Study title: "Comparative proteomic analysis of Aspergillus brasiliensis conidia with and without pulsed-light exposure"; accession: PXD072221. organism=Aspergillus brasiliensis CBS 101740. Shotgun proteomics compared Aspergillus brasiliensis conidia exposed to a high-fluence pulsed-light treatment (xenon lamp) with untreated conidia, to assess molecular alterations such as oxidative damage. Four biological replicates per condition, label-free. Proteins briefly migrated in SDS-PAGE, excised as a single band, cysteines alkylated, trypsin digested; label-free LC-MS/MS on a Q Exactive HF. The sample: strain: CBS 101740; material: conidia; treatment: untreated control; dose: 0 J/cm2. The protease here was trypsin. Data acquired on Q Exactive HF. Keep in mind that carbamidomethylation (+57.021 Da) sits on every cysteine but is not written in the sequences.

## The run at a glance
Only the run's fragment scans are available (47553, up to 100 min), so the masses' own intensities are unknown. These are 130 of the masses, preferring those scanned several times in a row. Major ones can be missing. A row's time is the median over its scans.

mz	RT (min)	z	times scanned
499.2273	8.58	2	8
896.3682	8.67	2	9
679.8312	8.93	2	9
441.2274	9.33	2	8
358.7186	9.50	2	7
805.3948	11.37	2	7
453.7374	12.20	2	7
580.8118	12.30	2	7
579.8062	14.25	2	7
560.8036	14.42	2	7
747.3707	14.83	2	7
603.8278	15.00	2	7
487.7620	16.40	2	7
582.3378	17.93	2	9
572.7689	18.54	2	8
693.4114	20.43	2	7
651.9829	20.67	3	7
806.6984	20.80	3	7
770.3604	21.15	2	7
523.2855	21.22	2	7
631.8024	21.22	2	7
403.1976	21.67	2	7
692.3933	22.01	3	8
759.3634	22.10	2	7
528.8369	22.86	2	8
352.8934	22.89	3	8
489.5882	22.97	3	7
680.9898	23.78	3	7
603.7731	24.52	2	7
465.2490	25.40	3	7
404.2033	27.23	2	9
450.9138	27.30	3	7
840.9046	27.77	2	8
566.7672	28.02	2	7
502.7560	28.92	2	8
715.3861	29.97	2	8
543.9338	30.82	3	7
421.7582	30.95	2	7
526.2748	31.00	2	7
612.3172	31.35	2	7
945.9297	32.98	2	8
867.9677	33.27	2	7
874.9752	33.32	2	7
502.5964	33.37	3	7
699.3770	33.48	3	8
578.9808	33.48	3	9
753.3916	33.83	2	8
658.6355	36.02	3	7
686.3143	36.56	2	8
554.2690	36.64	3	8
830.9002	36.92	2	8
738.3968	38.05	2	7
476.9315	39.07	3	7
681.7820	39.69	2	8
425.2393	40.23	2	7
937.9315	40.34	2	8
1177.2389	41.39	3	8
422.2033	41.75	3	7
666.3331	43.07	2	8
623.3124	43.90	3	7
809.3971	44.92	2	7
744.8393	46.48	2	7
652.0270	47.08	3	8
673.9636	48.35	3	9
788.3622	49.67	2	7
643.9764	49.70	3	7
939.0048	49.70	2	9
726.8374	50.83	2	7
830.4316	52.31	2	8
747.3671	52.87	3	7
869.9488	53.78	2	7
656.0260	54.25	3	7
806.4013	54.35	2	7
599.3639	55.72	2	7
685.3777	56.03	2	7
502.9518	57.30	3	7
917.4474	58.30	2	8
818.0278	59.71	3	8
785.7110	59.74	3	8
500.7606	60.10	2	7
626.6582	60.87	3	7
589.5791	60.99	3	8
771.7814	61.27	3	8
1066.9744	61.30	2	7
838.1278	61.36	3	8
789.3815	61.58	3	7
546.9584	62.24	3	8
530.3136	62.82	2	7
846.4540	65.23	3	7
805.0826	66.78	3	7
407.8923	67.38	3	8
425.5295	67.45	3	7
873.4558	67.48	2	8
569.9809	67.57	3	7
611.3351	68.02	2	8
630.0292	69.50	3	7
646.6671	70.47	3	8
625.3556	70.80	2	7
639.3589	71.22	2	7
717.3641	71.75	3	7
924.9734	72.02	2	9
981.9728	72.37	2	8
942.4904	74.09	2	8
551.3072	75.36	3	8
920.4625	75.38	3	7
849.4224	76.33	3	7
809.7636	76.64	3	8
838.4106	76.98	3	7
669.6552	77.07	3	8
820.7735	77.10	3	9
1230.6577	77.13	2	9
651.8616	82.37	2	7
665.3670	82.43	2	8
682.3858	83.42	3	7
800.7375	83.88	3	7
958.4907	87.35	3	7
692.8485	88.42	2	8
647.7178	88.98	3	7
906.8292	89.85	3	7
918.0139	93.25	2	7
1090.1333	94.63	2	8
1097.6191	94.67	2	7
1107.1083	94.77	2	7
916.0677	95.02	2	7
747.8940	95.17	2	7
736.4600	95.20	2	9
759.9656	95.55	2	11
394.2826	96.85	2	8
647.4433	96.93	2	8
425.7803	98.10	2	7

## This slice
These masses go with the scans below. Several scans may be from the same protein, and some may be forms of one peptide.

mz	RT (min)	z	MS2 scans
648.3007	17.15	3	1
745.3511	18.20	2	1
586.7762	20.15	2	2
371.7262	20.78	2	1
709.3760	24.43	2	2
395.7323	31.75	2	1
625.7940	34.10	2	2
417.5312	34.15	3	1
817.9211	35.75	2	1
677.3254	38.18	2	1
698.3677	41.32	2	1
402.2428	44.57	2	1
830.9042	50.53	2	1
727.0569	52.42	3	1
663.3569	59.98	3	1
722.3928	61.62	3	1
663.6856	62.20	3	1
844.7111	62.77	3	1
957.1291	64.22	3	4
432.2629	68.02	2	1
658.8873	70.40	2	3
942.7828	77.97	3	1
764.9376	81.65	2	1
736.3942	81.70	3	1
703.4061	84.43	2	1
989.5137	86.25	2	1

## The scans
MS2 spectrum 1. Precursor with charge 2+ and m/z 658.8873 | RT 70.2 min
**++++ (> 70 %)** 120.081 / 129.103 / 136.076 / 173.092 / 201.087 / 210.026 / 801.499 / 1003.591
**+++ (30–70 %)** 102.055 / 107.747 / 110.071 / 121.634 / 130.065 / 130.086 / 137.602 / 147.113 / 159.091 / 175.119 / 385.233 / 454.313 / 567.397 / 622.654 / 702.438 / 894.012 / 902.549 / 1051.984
Identified fragments: 147.113: y1 | 702.438: y6 | 801.499: y7 | 902.549: y8 | 1003.591: y9 | 201.087: b2 | 129.103: y1-H2O | 130.086: y1-NH3 | 102.055: a1 | 173.092: a2
Proposed peptide: EALTTVSEIILK
Chance of being right: 0.99
Other candidates: none close

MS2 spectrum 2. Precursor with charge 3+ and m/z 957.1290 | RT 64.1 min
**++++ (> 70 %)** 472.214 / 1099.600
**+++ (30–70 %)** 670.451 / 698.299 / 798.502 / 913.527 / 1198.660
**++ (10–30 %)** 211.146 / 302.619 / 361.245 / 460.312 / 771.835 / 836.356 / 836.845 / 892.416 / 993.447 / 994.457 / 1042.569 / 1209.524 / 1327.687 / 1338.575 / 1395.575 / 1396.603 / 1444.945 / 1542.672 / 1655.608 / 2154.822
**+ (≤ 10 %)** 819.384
Identified fragments: 361.245: y3 | 460.312: y4 | 670.451: y6 | 798.502: y8 | 913.527: y9 | 1042.569: y10 | 1099.600: y11 | 1198.660: y12 | 1327.687: y13 | 472.214: b4 | 892.416: b8 | 993.447: b9 | 1209.524: b11 | 1338.575: b12 | 1395.575: b13 | 698.299: b13^2 | 1542.672: b14 | 771.835: b14^2 | 836.356: b15^2 | 994.457: b9 isotope
Proposed peptide: DAERPPPETSEEGFEVGEDGAPIVTLK
Chance of being right: 0.99
Other candidates: none close

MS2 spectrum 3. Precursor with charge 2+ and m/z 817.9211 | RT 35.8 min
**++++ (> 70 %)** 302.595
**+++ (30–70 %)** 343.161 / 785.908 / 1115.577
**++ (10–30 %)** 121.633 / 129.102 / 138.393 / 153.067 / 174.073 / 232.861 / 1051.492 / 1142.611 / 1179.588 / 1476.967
Identified fragments: 1051.492: y9 | 1179.588: y10 | 343.161: b3 | 129.102: y1-H2O
Proposed peptide: INDIKELEESM[Oxidation]VAK
Chance of being right: 0.60
Other candidates: something unlisted (0.40)

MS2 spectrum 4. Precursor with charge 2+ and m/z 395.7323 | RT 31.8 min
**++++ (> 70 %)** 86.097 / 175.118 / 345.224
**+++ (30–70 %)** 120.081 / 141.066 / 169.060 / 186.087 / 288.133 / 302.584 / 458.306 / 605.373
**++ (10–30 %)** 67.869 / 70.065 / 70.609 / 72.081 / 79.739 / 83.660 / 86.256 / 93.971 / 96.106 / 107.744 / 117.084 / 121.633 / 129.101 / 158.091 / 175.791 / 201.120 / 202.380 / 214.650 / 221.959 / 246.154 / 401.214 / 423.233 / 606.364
Identified fragments: 175.118: y1 | 246.154: y2 | 345.224: y3 | 458.306: y4 | 605.373: y5 | 186.087: b2 | 169.060: b2-NH3 | 158.091: a2 | 72.081: Imm-V | 86.097: Imm-L/I | 120.081: Imm-F
Proposed peptide: ANFLVAR
Chance of being right: 0.99
Other candidates: none close

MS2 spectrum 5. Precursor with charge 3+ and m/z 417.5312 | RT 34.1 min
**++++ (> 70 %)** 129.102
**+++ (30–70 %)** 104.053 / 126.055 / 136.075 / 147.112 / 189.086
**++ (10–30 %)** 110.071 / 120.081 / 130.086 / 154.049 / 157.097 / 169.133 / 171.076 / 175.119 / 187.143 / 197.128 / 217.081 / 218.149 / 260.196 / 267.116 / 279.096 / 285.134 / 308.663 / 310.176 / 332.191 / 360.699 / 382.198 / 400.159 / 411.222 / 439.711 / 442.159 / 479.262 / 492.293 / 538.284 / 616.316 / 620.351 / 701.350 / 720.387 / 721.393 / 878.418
Identified fragments: 147.112: y1 | 218.149: y2 | 332.191: y3 | 479.262: y4 | 616.316: y5 | 308.663: y5^2 | 382.198: y6^2 | 878.418: y7 | 439.711: y7^2 | 217.081: b2 | 129.102: y1-H2O | 130.086: y1-NH3 | 189.086: a2 | 400.159: int(DFH) | 110.071: Imm-H | 120.081: Imm-F
Proposed peptide: SEGVDFHFNAK
Chance of being right: 0.99
Other candidates: none close

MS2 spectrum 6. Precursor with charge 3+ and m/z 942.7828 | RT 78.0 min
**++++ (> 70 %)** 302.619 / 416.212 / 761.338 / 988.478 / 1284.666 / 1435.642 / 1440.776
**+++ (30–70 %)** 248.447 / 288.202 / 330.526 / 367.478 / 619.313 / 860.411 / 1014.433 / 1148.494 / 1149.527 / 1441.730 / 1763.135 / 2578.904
Identified fragments: 288.202: y2 | 761.338: y6 | 860.411: y7 | 988.478: y8 | 1148.494: y9 | 1435.642: y12 | 619.313: b6 | 1149.527: b12 | 416.212: int(LQSS)
Proposed peptide: LGYGLDPTSSGTLQSSLCQVQDDDLR at M+1
Chance of being right: 0.90
Other candidates: none close

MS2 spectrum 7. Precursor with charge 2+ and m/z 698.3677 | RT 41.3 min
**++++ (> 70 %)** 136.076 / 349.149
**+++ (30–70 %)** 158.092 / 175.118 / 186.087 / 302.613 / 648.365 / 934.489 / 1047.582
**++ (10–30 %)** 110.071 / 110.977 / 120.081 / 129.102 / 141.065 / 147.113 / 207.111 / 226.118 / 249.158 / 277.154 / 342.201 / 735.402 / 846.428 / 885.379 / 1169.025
Identified fragments: 147.113: y1 | 648.365: y5 | 735.402: y6 | 934.489: y8 | 1047.582: y9 | 186.087: b2 | 349.149: b3 | 129.102: y1-H2O | 846.428: y7-NH3 | 158.092: a2 | 226.118: int(PQ) | 249.158: int(YL-CO) | 277.154: int(YL) | 136.076: Imm-Y
Proposed peptide: NAYLAQSPQLYK
Chance of being right: 0.99
Other candidates: none close

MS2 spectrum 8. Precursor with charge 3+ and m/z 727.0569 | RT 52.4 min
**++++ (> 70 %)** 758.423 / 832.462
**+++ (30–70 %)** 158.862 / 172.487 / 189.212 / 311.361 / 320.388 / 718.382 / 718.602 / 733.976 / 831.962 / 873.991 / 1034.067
Identified fragments: 718.382: y7 | 758.423: y15^2 | 831.962: y16^2 | 832.462: y16^2 isotope
Proposed peptide: IAGQM[Oxidation]FSGTLGLLRPSSQATK
Chance of being right: 0.60
Other candidates: something unlisted (0.40)

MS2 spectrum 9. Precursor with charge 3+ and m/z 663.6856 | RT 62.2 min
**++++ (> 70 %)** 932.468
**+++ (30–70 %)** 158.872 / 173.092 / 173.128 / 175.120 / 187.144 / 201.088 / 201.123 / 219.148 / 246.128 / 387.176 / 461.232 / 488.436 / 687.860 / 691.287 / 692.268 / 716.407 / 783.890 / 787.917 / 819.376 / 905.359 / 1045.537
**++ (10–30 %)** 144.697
Identified fragments: 461.232: y4 | 691.287: y6 | 819.376: y7 | 932.468: y8 | 1045.537: y9 | 687.860: y12^2 | 787.917: y14^2 | 201.088: b2 | 173.092: a2 | 173.128: int(TV-CO) | 201.123: int(TV)
Proposed peptide: EALTTVSEIILKDN[Deamidated]GEQK
Chance of being right: 0.85
Other candidates: something unlisted (0.15)

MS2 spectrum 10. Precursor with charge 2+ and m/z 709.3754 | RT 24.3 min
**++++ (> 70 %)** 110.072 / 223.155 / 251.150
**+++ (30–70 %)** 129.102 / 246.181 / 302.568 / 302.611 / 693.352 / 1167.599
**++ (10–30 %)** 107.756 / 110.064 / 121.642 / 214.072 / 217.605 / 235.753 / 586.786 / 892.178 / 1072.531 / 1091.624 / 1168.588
Identified fragments: 246.181: y2 | 1167.599: y10 | 251.150: b2 | 693.352: b6 | 586.786: b10^2 | 129.102: y1-H2O | 223.155: a2 | 110.072: Imm-H
Proposed peptide: HLAEIEHLNDVK
Chance of being right: 0.90
Other candidates: none close

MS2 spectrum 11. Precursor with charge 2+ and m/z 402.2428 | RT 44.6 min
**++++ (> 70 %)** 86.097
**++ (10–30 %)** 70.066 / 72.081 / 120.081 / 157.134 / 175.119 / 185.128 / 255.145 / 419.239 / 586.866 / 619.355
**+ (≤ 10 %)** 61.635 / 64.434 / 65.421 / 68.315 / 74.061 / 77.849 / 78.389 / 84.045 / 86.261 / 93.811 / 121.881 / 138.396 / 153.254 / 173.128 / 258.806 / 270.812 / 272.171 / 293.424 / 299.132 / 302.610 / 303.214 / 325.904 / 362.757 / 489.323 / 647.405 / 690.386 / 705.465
Identified fragments: 175.119: y1 | 272.171: y2 | 419.239: y3 | 619.355: y5 | 690.386: y6 | 185.128: b2 | 255.145: y2-NH3 | 157.134: a2 | 70.066: Imm-P | 86.097: Imm-L/I | 120.081: Imm-F
Proposed peptide: LASLFPR
Chance of being right: 0.98
Other candidates: none close

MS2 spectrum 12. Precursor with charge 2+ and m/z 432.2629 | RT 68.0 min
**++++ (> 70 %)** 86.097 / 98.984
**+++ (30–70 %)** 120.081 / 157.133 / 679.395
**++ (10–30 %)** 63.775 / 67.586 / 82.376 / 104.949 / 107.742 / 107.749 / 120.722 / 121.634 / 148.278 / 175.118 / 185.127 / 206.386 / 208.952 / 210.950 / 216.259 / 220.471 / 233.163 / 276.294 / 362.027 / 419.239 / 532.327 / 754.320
Identified fragments: 175.118: y1 | 419.239: y3 | 532.327: y4 | 679.395: y5 | 185.127: b2 | 157.133: a2 | 86.097: Imm-L/I | 120.081: Imm-F
Proposed peptide: LAFLMLR
Chance of being right: 0.98
Other candidates: none close

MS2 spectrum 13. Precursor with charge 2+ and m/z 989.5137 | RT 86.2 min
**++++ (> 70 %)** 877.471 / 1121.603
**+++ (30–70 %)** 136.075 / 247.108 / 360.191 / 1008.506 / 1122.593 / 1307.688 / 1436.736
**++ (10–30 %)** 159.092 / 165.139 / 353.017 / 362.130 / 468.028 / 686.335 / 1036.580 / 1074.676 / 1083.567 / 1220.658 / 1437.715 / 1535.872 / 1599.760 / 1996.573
Identified fragments: 877.471: y7 | 1008.506: y8 | 1121.603: y9 | 1220.658: y10 | 1307.688: y11 | 1436.736: y12 | 247.108: b2-H2O | 360.191: b3-H2O | 136.075: Imm-Y
Proposed peptide: YTIYESVIMPIESYLR at M+1
Chance of being right: 0.90
Other candidates: none close

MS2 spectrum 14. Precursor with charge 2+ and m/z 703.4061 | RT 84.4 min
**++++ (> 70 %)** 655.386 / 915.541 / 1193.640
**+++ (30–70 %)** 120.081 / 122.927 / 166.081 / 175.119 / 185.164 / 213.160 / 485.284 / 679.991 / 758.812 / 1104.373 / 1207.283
Identified fragments: 175.119: y1 | 485.284: y4 | 655.386: y6 | 915.541: y8 | 1193.640: y10 | 213.160: b2 | 185.164: a2 | 120.081: Imm-F
Proposed peptide: IVMFFLGLPNVR
Chance of being right: 0.90
Other candidates: none close

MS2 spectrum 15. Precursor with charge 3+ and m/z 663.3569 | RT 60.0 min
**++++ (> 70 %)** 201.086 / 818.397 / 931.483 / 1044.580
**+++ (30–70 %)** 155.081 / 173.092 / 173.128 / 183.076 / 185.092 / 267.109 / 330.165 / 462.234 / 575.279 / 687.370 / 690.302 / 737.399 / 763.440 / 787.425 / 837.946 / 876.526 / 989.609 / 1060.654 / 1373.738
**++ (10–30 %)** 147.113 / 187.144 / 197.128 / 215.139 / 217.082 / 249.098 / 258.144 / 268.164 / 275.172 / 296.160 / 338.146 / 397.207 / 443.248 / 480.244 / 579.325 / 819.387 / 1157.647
Compared with scan 9, this peptide measures about 0.99 Da lighter. Shared peaks include scan 9's b2. Shifted by that mass, divided by the ion's charge: that scan's y6 to 690.302, y7 to 818.397, y8 to 931.483, y12^2 to 687.370, y14^2 to 787.425.
Identified fragments: 147.113: y1 | 275.172: y2 | 575.279: y5 | 690.302: y6 | 818.397: y7 | 931.483: y8 | 1044.580: y9 | 1157.647: y10 | 579.325: y10^2 | 1373.738: y12 | 687.370: y12^2 | 787.425: y14^2 | 837.946: y15^2 | 201.086: b2 | 258.144: y2-NH3 | 183.076: b2-H2O | 296.160: b3-H2O | 397.207: b4-H2O | 173.092: a2 | 187.144: int(LT-CO) | 197.128: int(LT-H2O) | 215.139: int(LT) | 217.082: int(SE) | 330.165: int(SEI) | 443.248: int(SEII)
Proposed peptide: EALTTVSEIILKDNGEQK
Chance of being right: 0.99
Other candidates: none close

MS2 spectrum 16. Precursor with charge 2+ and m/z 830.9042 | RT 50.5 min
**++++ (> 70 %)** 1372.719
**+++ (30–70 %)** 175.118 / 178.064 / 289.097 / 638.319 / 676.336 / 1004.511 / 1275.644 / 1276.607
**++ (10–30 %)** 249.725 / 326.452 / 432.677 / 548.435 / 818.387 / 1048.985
Identified fragments: 175.118: y1 | 676.336: y5 | 1004.511: y8 | 1275.644: y11 | 1372.719: y12 | 289.097: b2
Proposed peptide: CQPSAISLQPQEFR
Chance of being right: 0.85
Other candidates: something unlisted (0.15)

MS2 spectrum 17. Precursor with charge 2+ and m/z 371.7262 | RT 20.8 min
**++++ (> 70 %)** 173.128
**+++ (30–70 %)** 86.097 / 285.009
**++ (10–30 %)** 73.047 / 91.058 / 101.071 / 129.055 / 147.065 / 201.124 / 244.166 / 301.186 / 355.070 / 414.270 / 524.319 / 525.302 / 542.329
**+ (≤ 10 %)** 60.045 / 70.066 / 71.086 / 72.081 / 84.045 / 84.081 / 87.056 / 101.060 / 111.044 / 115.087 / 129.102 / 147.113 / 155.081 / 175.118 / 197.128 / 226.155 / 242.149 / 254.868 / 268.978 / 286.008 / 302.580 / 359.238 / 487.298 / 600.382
Identified fragments: 147.113: y1 | 244.166: y2 | 301.186: y3 | 414.270: y4 | 542.329: y5 | 201.124: b2 | 129.102: y1-H2O | 226.155: y2-H2O | 525.302: y5-NH3 | 60.045: a1 | 173.128: a2 | 155.081: int(GP) | 242.149: int(LQ) | 70.066: Imm-P | 84.045: Imm-Q-NH3 | 84.081: Imm-K-NH3 | 86.097: Imm-L/I | 101.071: Imm-Q
Proposed peptide: SLQIGPK
Chance of being right: 0.99
Other candidates: none close

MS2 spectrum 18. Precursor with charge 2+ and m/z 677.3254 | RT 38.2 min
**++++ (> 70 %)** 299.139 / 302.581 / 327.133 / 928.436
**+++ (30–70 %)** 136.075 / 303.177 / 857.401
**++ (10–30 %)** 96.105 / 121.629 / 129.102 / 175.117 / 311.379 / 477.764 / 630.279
Identified fragments: 175.117: y1 | 303.177: y2 | 630.279: y5 | 857.401: y8 | 928.436: y9 | 327.133: b2 | 299.139: a2 | 136.075: Imm-Y
Proposed peptide: YYVAGGLPDDQR
Chance of being right: 0.99
Other candidates: none close

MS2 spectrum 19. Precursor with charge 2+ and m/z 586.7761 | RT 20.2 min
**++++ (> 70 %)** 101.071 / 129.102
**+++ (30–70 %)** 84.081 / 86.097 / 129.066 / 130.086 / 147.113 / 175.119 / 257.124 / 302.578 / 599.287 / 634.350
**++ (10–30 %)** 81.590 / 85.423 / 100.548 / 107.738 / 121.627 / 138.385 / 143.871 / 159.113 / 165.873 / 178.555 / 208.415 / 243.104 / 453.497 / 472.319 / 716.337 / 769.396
Identified fragments: 147.113: y1 | 599.287: y5 | 769.396: y7 | 129.066: b2 | 257.124: b3 | 129.102: y1-H2O | 130.086: y1-NH3 | 634.350: y6-CH4SO | 101.071: a2 | 84.081: Imm-K-NH3
Proposed peptide: GAQM[Oxidation]AVFSAM[Oxidation]K
Chance of being right: 0.80
Other candidates: something unlisted (0.20)

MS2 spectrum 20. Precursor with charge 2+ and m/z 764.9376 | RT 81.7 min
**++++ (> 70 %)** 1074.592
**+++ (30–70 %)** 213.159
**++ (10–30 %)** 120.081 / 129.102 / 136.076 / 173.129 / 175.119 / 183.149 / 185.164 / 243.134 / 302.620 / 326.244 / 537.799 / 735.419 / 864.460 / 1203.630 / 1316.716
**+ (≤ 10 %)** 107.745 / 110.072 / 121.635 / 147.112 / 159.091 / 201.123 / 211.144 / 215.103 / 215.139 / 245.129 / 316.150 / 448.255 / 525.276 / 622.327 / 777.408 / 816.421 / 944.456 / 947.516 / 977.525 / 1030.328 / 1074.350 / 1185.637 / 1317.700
Identified fragments: 175.119: y1 | 622.327: y5 | 735.419: y6 | 864.460: y7 | 977.525: y8 | 1074.592: y9 | 537.799: y9^2 | 1203.630: y10 | 1316.716: y11 | 213.159: b2 | 326.244: b3 | 1185.637: y10-H2O | 185.164: a2 | 183.149: int(PL-CO) | 211.144: int(PL) | 215.139: int(LT) | 243.134: int(IE) | 120.081: Imm-F
Proposed peptide: IVIEPLELTQAFR
Chance of being right: 0.99
Other candidates: none close

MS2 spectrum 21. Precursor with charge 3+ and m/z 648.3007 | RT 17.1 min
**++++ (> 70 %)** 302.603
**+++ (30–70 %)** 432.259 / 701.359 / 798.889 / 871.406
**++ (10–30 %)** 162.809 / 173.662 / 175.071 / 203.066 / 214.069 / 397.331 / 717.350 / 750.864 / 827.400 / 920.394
Identified fragments: 432.259: y4 | 701.359: y7 | 798.889: y15^2 | 827.400: y16^2 | 203.066: b2 | 175.071: a2
Proposed peptide: SDSGPNGDRQEVGPDGSIR
Chance of being right: 0.90
Other candidates: none close

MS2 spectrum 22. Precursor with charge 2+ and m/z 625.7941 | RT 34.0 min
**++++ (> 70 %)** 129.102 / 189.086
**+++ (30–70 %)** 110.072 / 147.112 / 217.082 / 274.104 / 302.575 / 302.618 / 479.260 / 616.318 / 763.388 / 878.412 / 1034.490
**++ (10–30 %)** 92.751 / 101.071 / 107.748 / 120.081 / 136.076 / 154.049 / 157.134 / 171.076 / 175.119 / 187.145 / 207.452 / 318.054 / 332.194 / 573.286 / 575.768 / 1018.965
The same neutral mass as scan 5, in a different charge state and at about the same time. Shared peaks include that scan's b2, y1, y3, y4, y5 and y7.
Identified fragments: 147.112: y1 | 332.194: y3 | 479.260: y4 | 616.318: y5 | 763.388: y6 | 878.412: y7 | 1034.490: y9 | 217.082: b2 | 274.104: b3 | 129.102: y1-H2O | 189.086: a2 | 110.072: Imm-H | 120.081: Imm-F
Proposed peptide: SEGVDFHFNAK
Chance of being right: 0.99
Other candidates: none close

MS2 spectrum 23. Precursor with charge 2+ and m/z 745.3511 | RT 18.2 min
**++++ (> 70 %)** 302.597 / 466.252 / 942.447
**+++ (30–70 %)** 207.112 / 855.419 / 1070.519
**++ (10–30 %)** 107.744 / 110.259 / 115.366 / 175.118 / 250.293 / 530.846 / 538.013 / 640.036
Identified fragments: 175.118: y1 | 466.252: y4 | 855.419: y8 | 942.447: y9 | 1070.519: y10 | 207.112: a2
Proposed peptide: SFGQQSGGFQPGHR
Chance of being right: 0.90
Other candidates: none close

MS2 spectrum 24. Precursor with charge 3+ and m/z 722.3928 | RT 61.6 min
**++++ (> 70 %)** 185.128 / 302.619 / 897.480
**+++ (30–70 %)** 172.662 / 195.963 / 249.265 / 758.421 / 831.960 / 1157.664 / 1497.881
Identified fragments: 1157.664: y11 | 758.421: y15^2 | 831.960: y16^2 | 897.480: y17^2 | 185.128: b2
Proposed peptide: IAGQMFSGTLGLLRPSSQATK at M+2
Chance of being right: 0.90
Other candidates: none close

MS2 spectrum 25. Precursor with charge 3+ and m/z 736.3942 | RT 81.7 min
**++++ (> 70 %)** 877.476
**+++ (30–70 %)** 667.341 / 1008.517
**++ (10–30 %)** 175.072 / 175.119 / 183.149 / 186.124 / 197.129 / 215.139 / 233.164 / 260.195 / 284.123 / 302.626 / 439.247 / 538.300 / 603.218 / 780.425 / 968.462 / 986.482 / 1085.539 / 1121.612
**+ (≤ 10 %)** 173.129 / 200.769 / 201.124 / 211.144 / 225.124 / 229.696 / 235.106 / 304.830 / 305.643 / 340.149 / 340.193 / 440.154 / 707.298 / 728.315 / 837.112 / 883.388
Identified fragments: 175.119: y1 | 538.300: y4 | 667.341: y5 | 780.425: y6 | 877.476: y7 | 439.247: y7^2 | 1008.517: y8 | 1121.612: y9 | 986.482: b8 | 968.462: b8-H2O | 183.149: int(PI-CO) | 197.129: int(TI-H2O) | 211.144: int(PI) | 215.139: int(TI)
Proposed peptide: TKYTIYESVIMPIESYLR at M+1
Chance of being right: 0.90
Other candidates: none close

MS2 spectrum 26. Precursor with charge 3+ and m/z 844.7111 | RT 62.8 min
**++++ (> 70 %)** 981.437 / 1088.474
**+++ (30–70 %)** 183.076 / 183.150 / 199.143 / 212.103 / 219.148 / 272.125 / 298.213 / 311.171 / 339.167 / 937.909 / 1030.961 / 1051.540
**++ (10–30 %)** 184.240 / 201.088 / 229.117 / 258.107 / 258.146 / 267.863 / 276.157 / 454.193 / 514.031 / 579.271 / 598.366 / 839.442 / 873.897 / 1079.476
Identified fragments: 276.157: y2 | 579.271: y5 | 937.909: y15^2 | 981.437: y16^2 | 1030.961: y17^2 | 1088.474: y18^2 | 201.088: b2 | 258.107: b3 | 258.146: y2-H2O | 1079.476: y18-H2O^2 | 183.076: b2-H2O | 339.167: b4-H2O | 454.193: b5-H2O | 272.125: int(GVD)
Proposed peptide: EAGVDVSEQERFENDFTTAMEK
Chance of being right: 0.90
Other candidates: none close

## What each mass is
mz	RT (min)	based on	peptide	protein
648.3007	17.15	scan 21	SDSGPNGDRQEVGPDGSIR	RNB domain-containing protein (A0A1L9UQA1)
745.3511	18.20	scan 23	SFGQQSGGFQPGHR	RNB domain-containing protein (A0A1L9UQA1)
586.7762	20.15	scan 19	GAQM[Oxidation]AVFSAM[Oxidation]K (uncertain)	Oleate hydratase (A0A1L9U9A2), if the peptide is right
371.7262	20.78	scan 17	SLQIGPK	Oleate hydratase (A0A1L9U9A2)
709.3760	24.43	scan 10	HLAEIEHLNDVK	Oleate hydratase (A0A1L9U9A2)
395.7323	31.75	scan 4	ANFLVAR	RNB domain-containing protein (A0A1L9UQA1)
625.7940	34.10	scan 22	SEGVDFHFNAK	Oleate hydratase (A0A1L9U9A2)
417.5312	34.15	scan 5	SEGVDFHFNAK	Oleate hydratase (A0A1L9U9A2)
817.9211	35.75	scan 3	INDIKELEESM[Oxidation]VAK (uncertain)	Aspartate--tRNA ligase, cytoplasmic (A0A1L9ULU7), if the peptide is right
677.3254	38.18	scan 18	YYVAGGLPDDQR	RNB domain-containing protein (A0A1L9UQA1)
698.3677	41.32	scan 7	NAYLAQSPQLYK	Aspartate--tRNA ligase, cytoplasmic (A0A1L9ULU7)
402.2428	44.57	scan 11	LASLFPR	Aspartate--tRNA ligase, cytoplasmic (A0A1L9ULU7)
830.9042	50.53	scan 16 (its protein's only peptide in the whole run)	CQPSAISLQPQEFR	Nuclear protein localization protein 4 (A0A1L9UT54) (rests on one peptide)
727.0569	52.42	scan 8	IAGQM[Oxidation]FSGTLGLLRPSSQATK (uncertain)	RNB domain-containing protein (A0A1L9UQA1), if the peptide is right
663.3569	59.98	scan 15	EALTTVSEIILKDNGEQK	Oleate hydratase (A0A1L9U9A2)
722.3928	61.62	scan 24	IAGQMFSGTLGLLRPSSQATK at M+2	RNB domain-containing protein (A0A1L9UQA1)
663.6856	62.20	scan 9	EALTTVSEIILKDN[Deamidated]GEQK	Oleate hydratase (A0A1L9U9A2)
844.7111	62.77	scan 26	EAGVDVSEQERFENDFTTAMEK	Aspartate--tRNA ligase, cytoplasmic (A0A1L9ULU7)
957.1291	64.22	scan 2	DAERPPPETSEEGFEVGEDGAPIVTLK	Aspartate--tRNA ligase, cytoplasmic (A0A1L9ULU7)
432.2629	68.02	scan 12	LAFLMLR	Aspartate--tRNA ligase, cytoplasmic (A0A1L9ULU7)
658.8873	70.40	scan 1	EALTTVSEIILK	Oleate hydratase (A0A1L9U9A2)
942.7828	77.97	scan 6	LGYGLDPTSSGTLQSSLCQVQDDDLR at M+1	RNB domain-containing protein (A0A1L9UQA1)
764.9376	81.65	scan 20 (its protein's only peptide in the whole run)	IVIEPLELTQAFR	NADH:ubiquinone oxidoreductase 30kDa subunit domain-containing protein (A0A1L9V1Z9) (rests on one peptide)
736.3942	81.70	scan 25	TKYTIYESVIMPIESYLR at M+1	Oleate hydratase (A0A1L9U9A2)
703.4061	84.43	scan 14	IVMFFLGLPNVR	Aspartate--tRNA ligase, cytoplasmic (A0A1L9ULU7)
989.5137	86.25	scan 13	YTIYESVIMPIESYLR at M+1	Oleate hydratase (A0A1L9U9A2)

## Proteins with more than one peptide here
- Scans 1, 5, 9, 10, 13, 15, 17, 22 and 25: 7 peptides of Oleate hydratase (ASPBRDRAFT_133809, A0A1L9U9A2). These scans cover residues 135-141, 201-212, 217-245 and 255-272 of its 538 residues. Scan 19 may belong here too.
- Scans 2, 7, 11, 12, 14 and 26: 6 peptides of Aspartate--tRNA ligase, cytoplasmic (ASPBRDRAFT_123323, A0A1L9ULU7). These scans cover residues 117-123, 200-226, 292-303, 409-430 and 534-552 of its 559 residues. Scan 3 may belong here too.
- Scans 4, 6, 18, 21, 23 and 24: 6 peptides of RNB domain-containing protein (ASPBRDRAFT_53918, A0A1L9UQA1). These scans cover residues 314-327, 527-545, 596-616, 959-965, 998-1023 and 1039-1050 of its 1370 residues. Scan 8 may belong here too.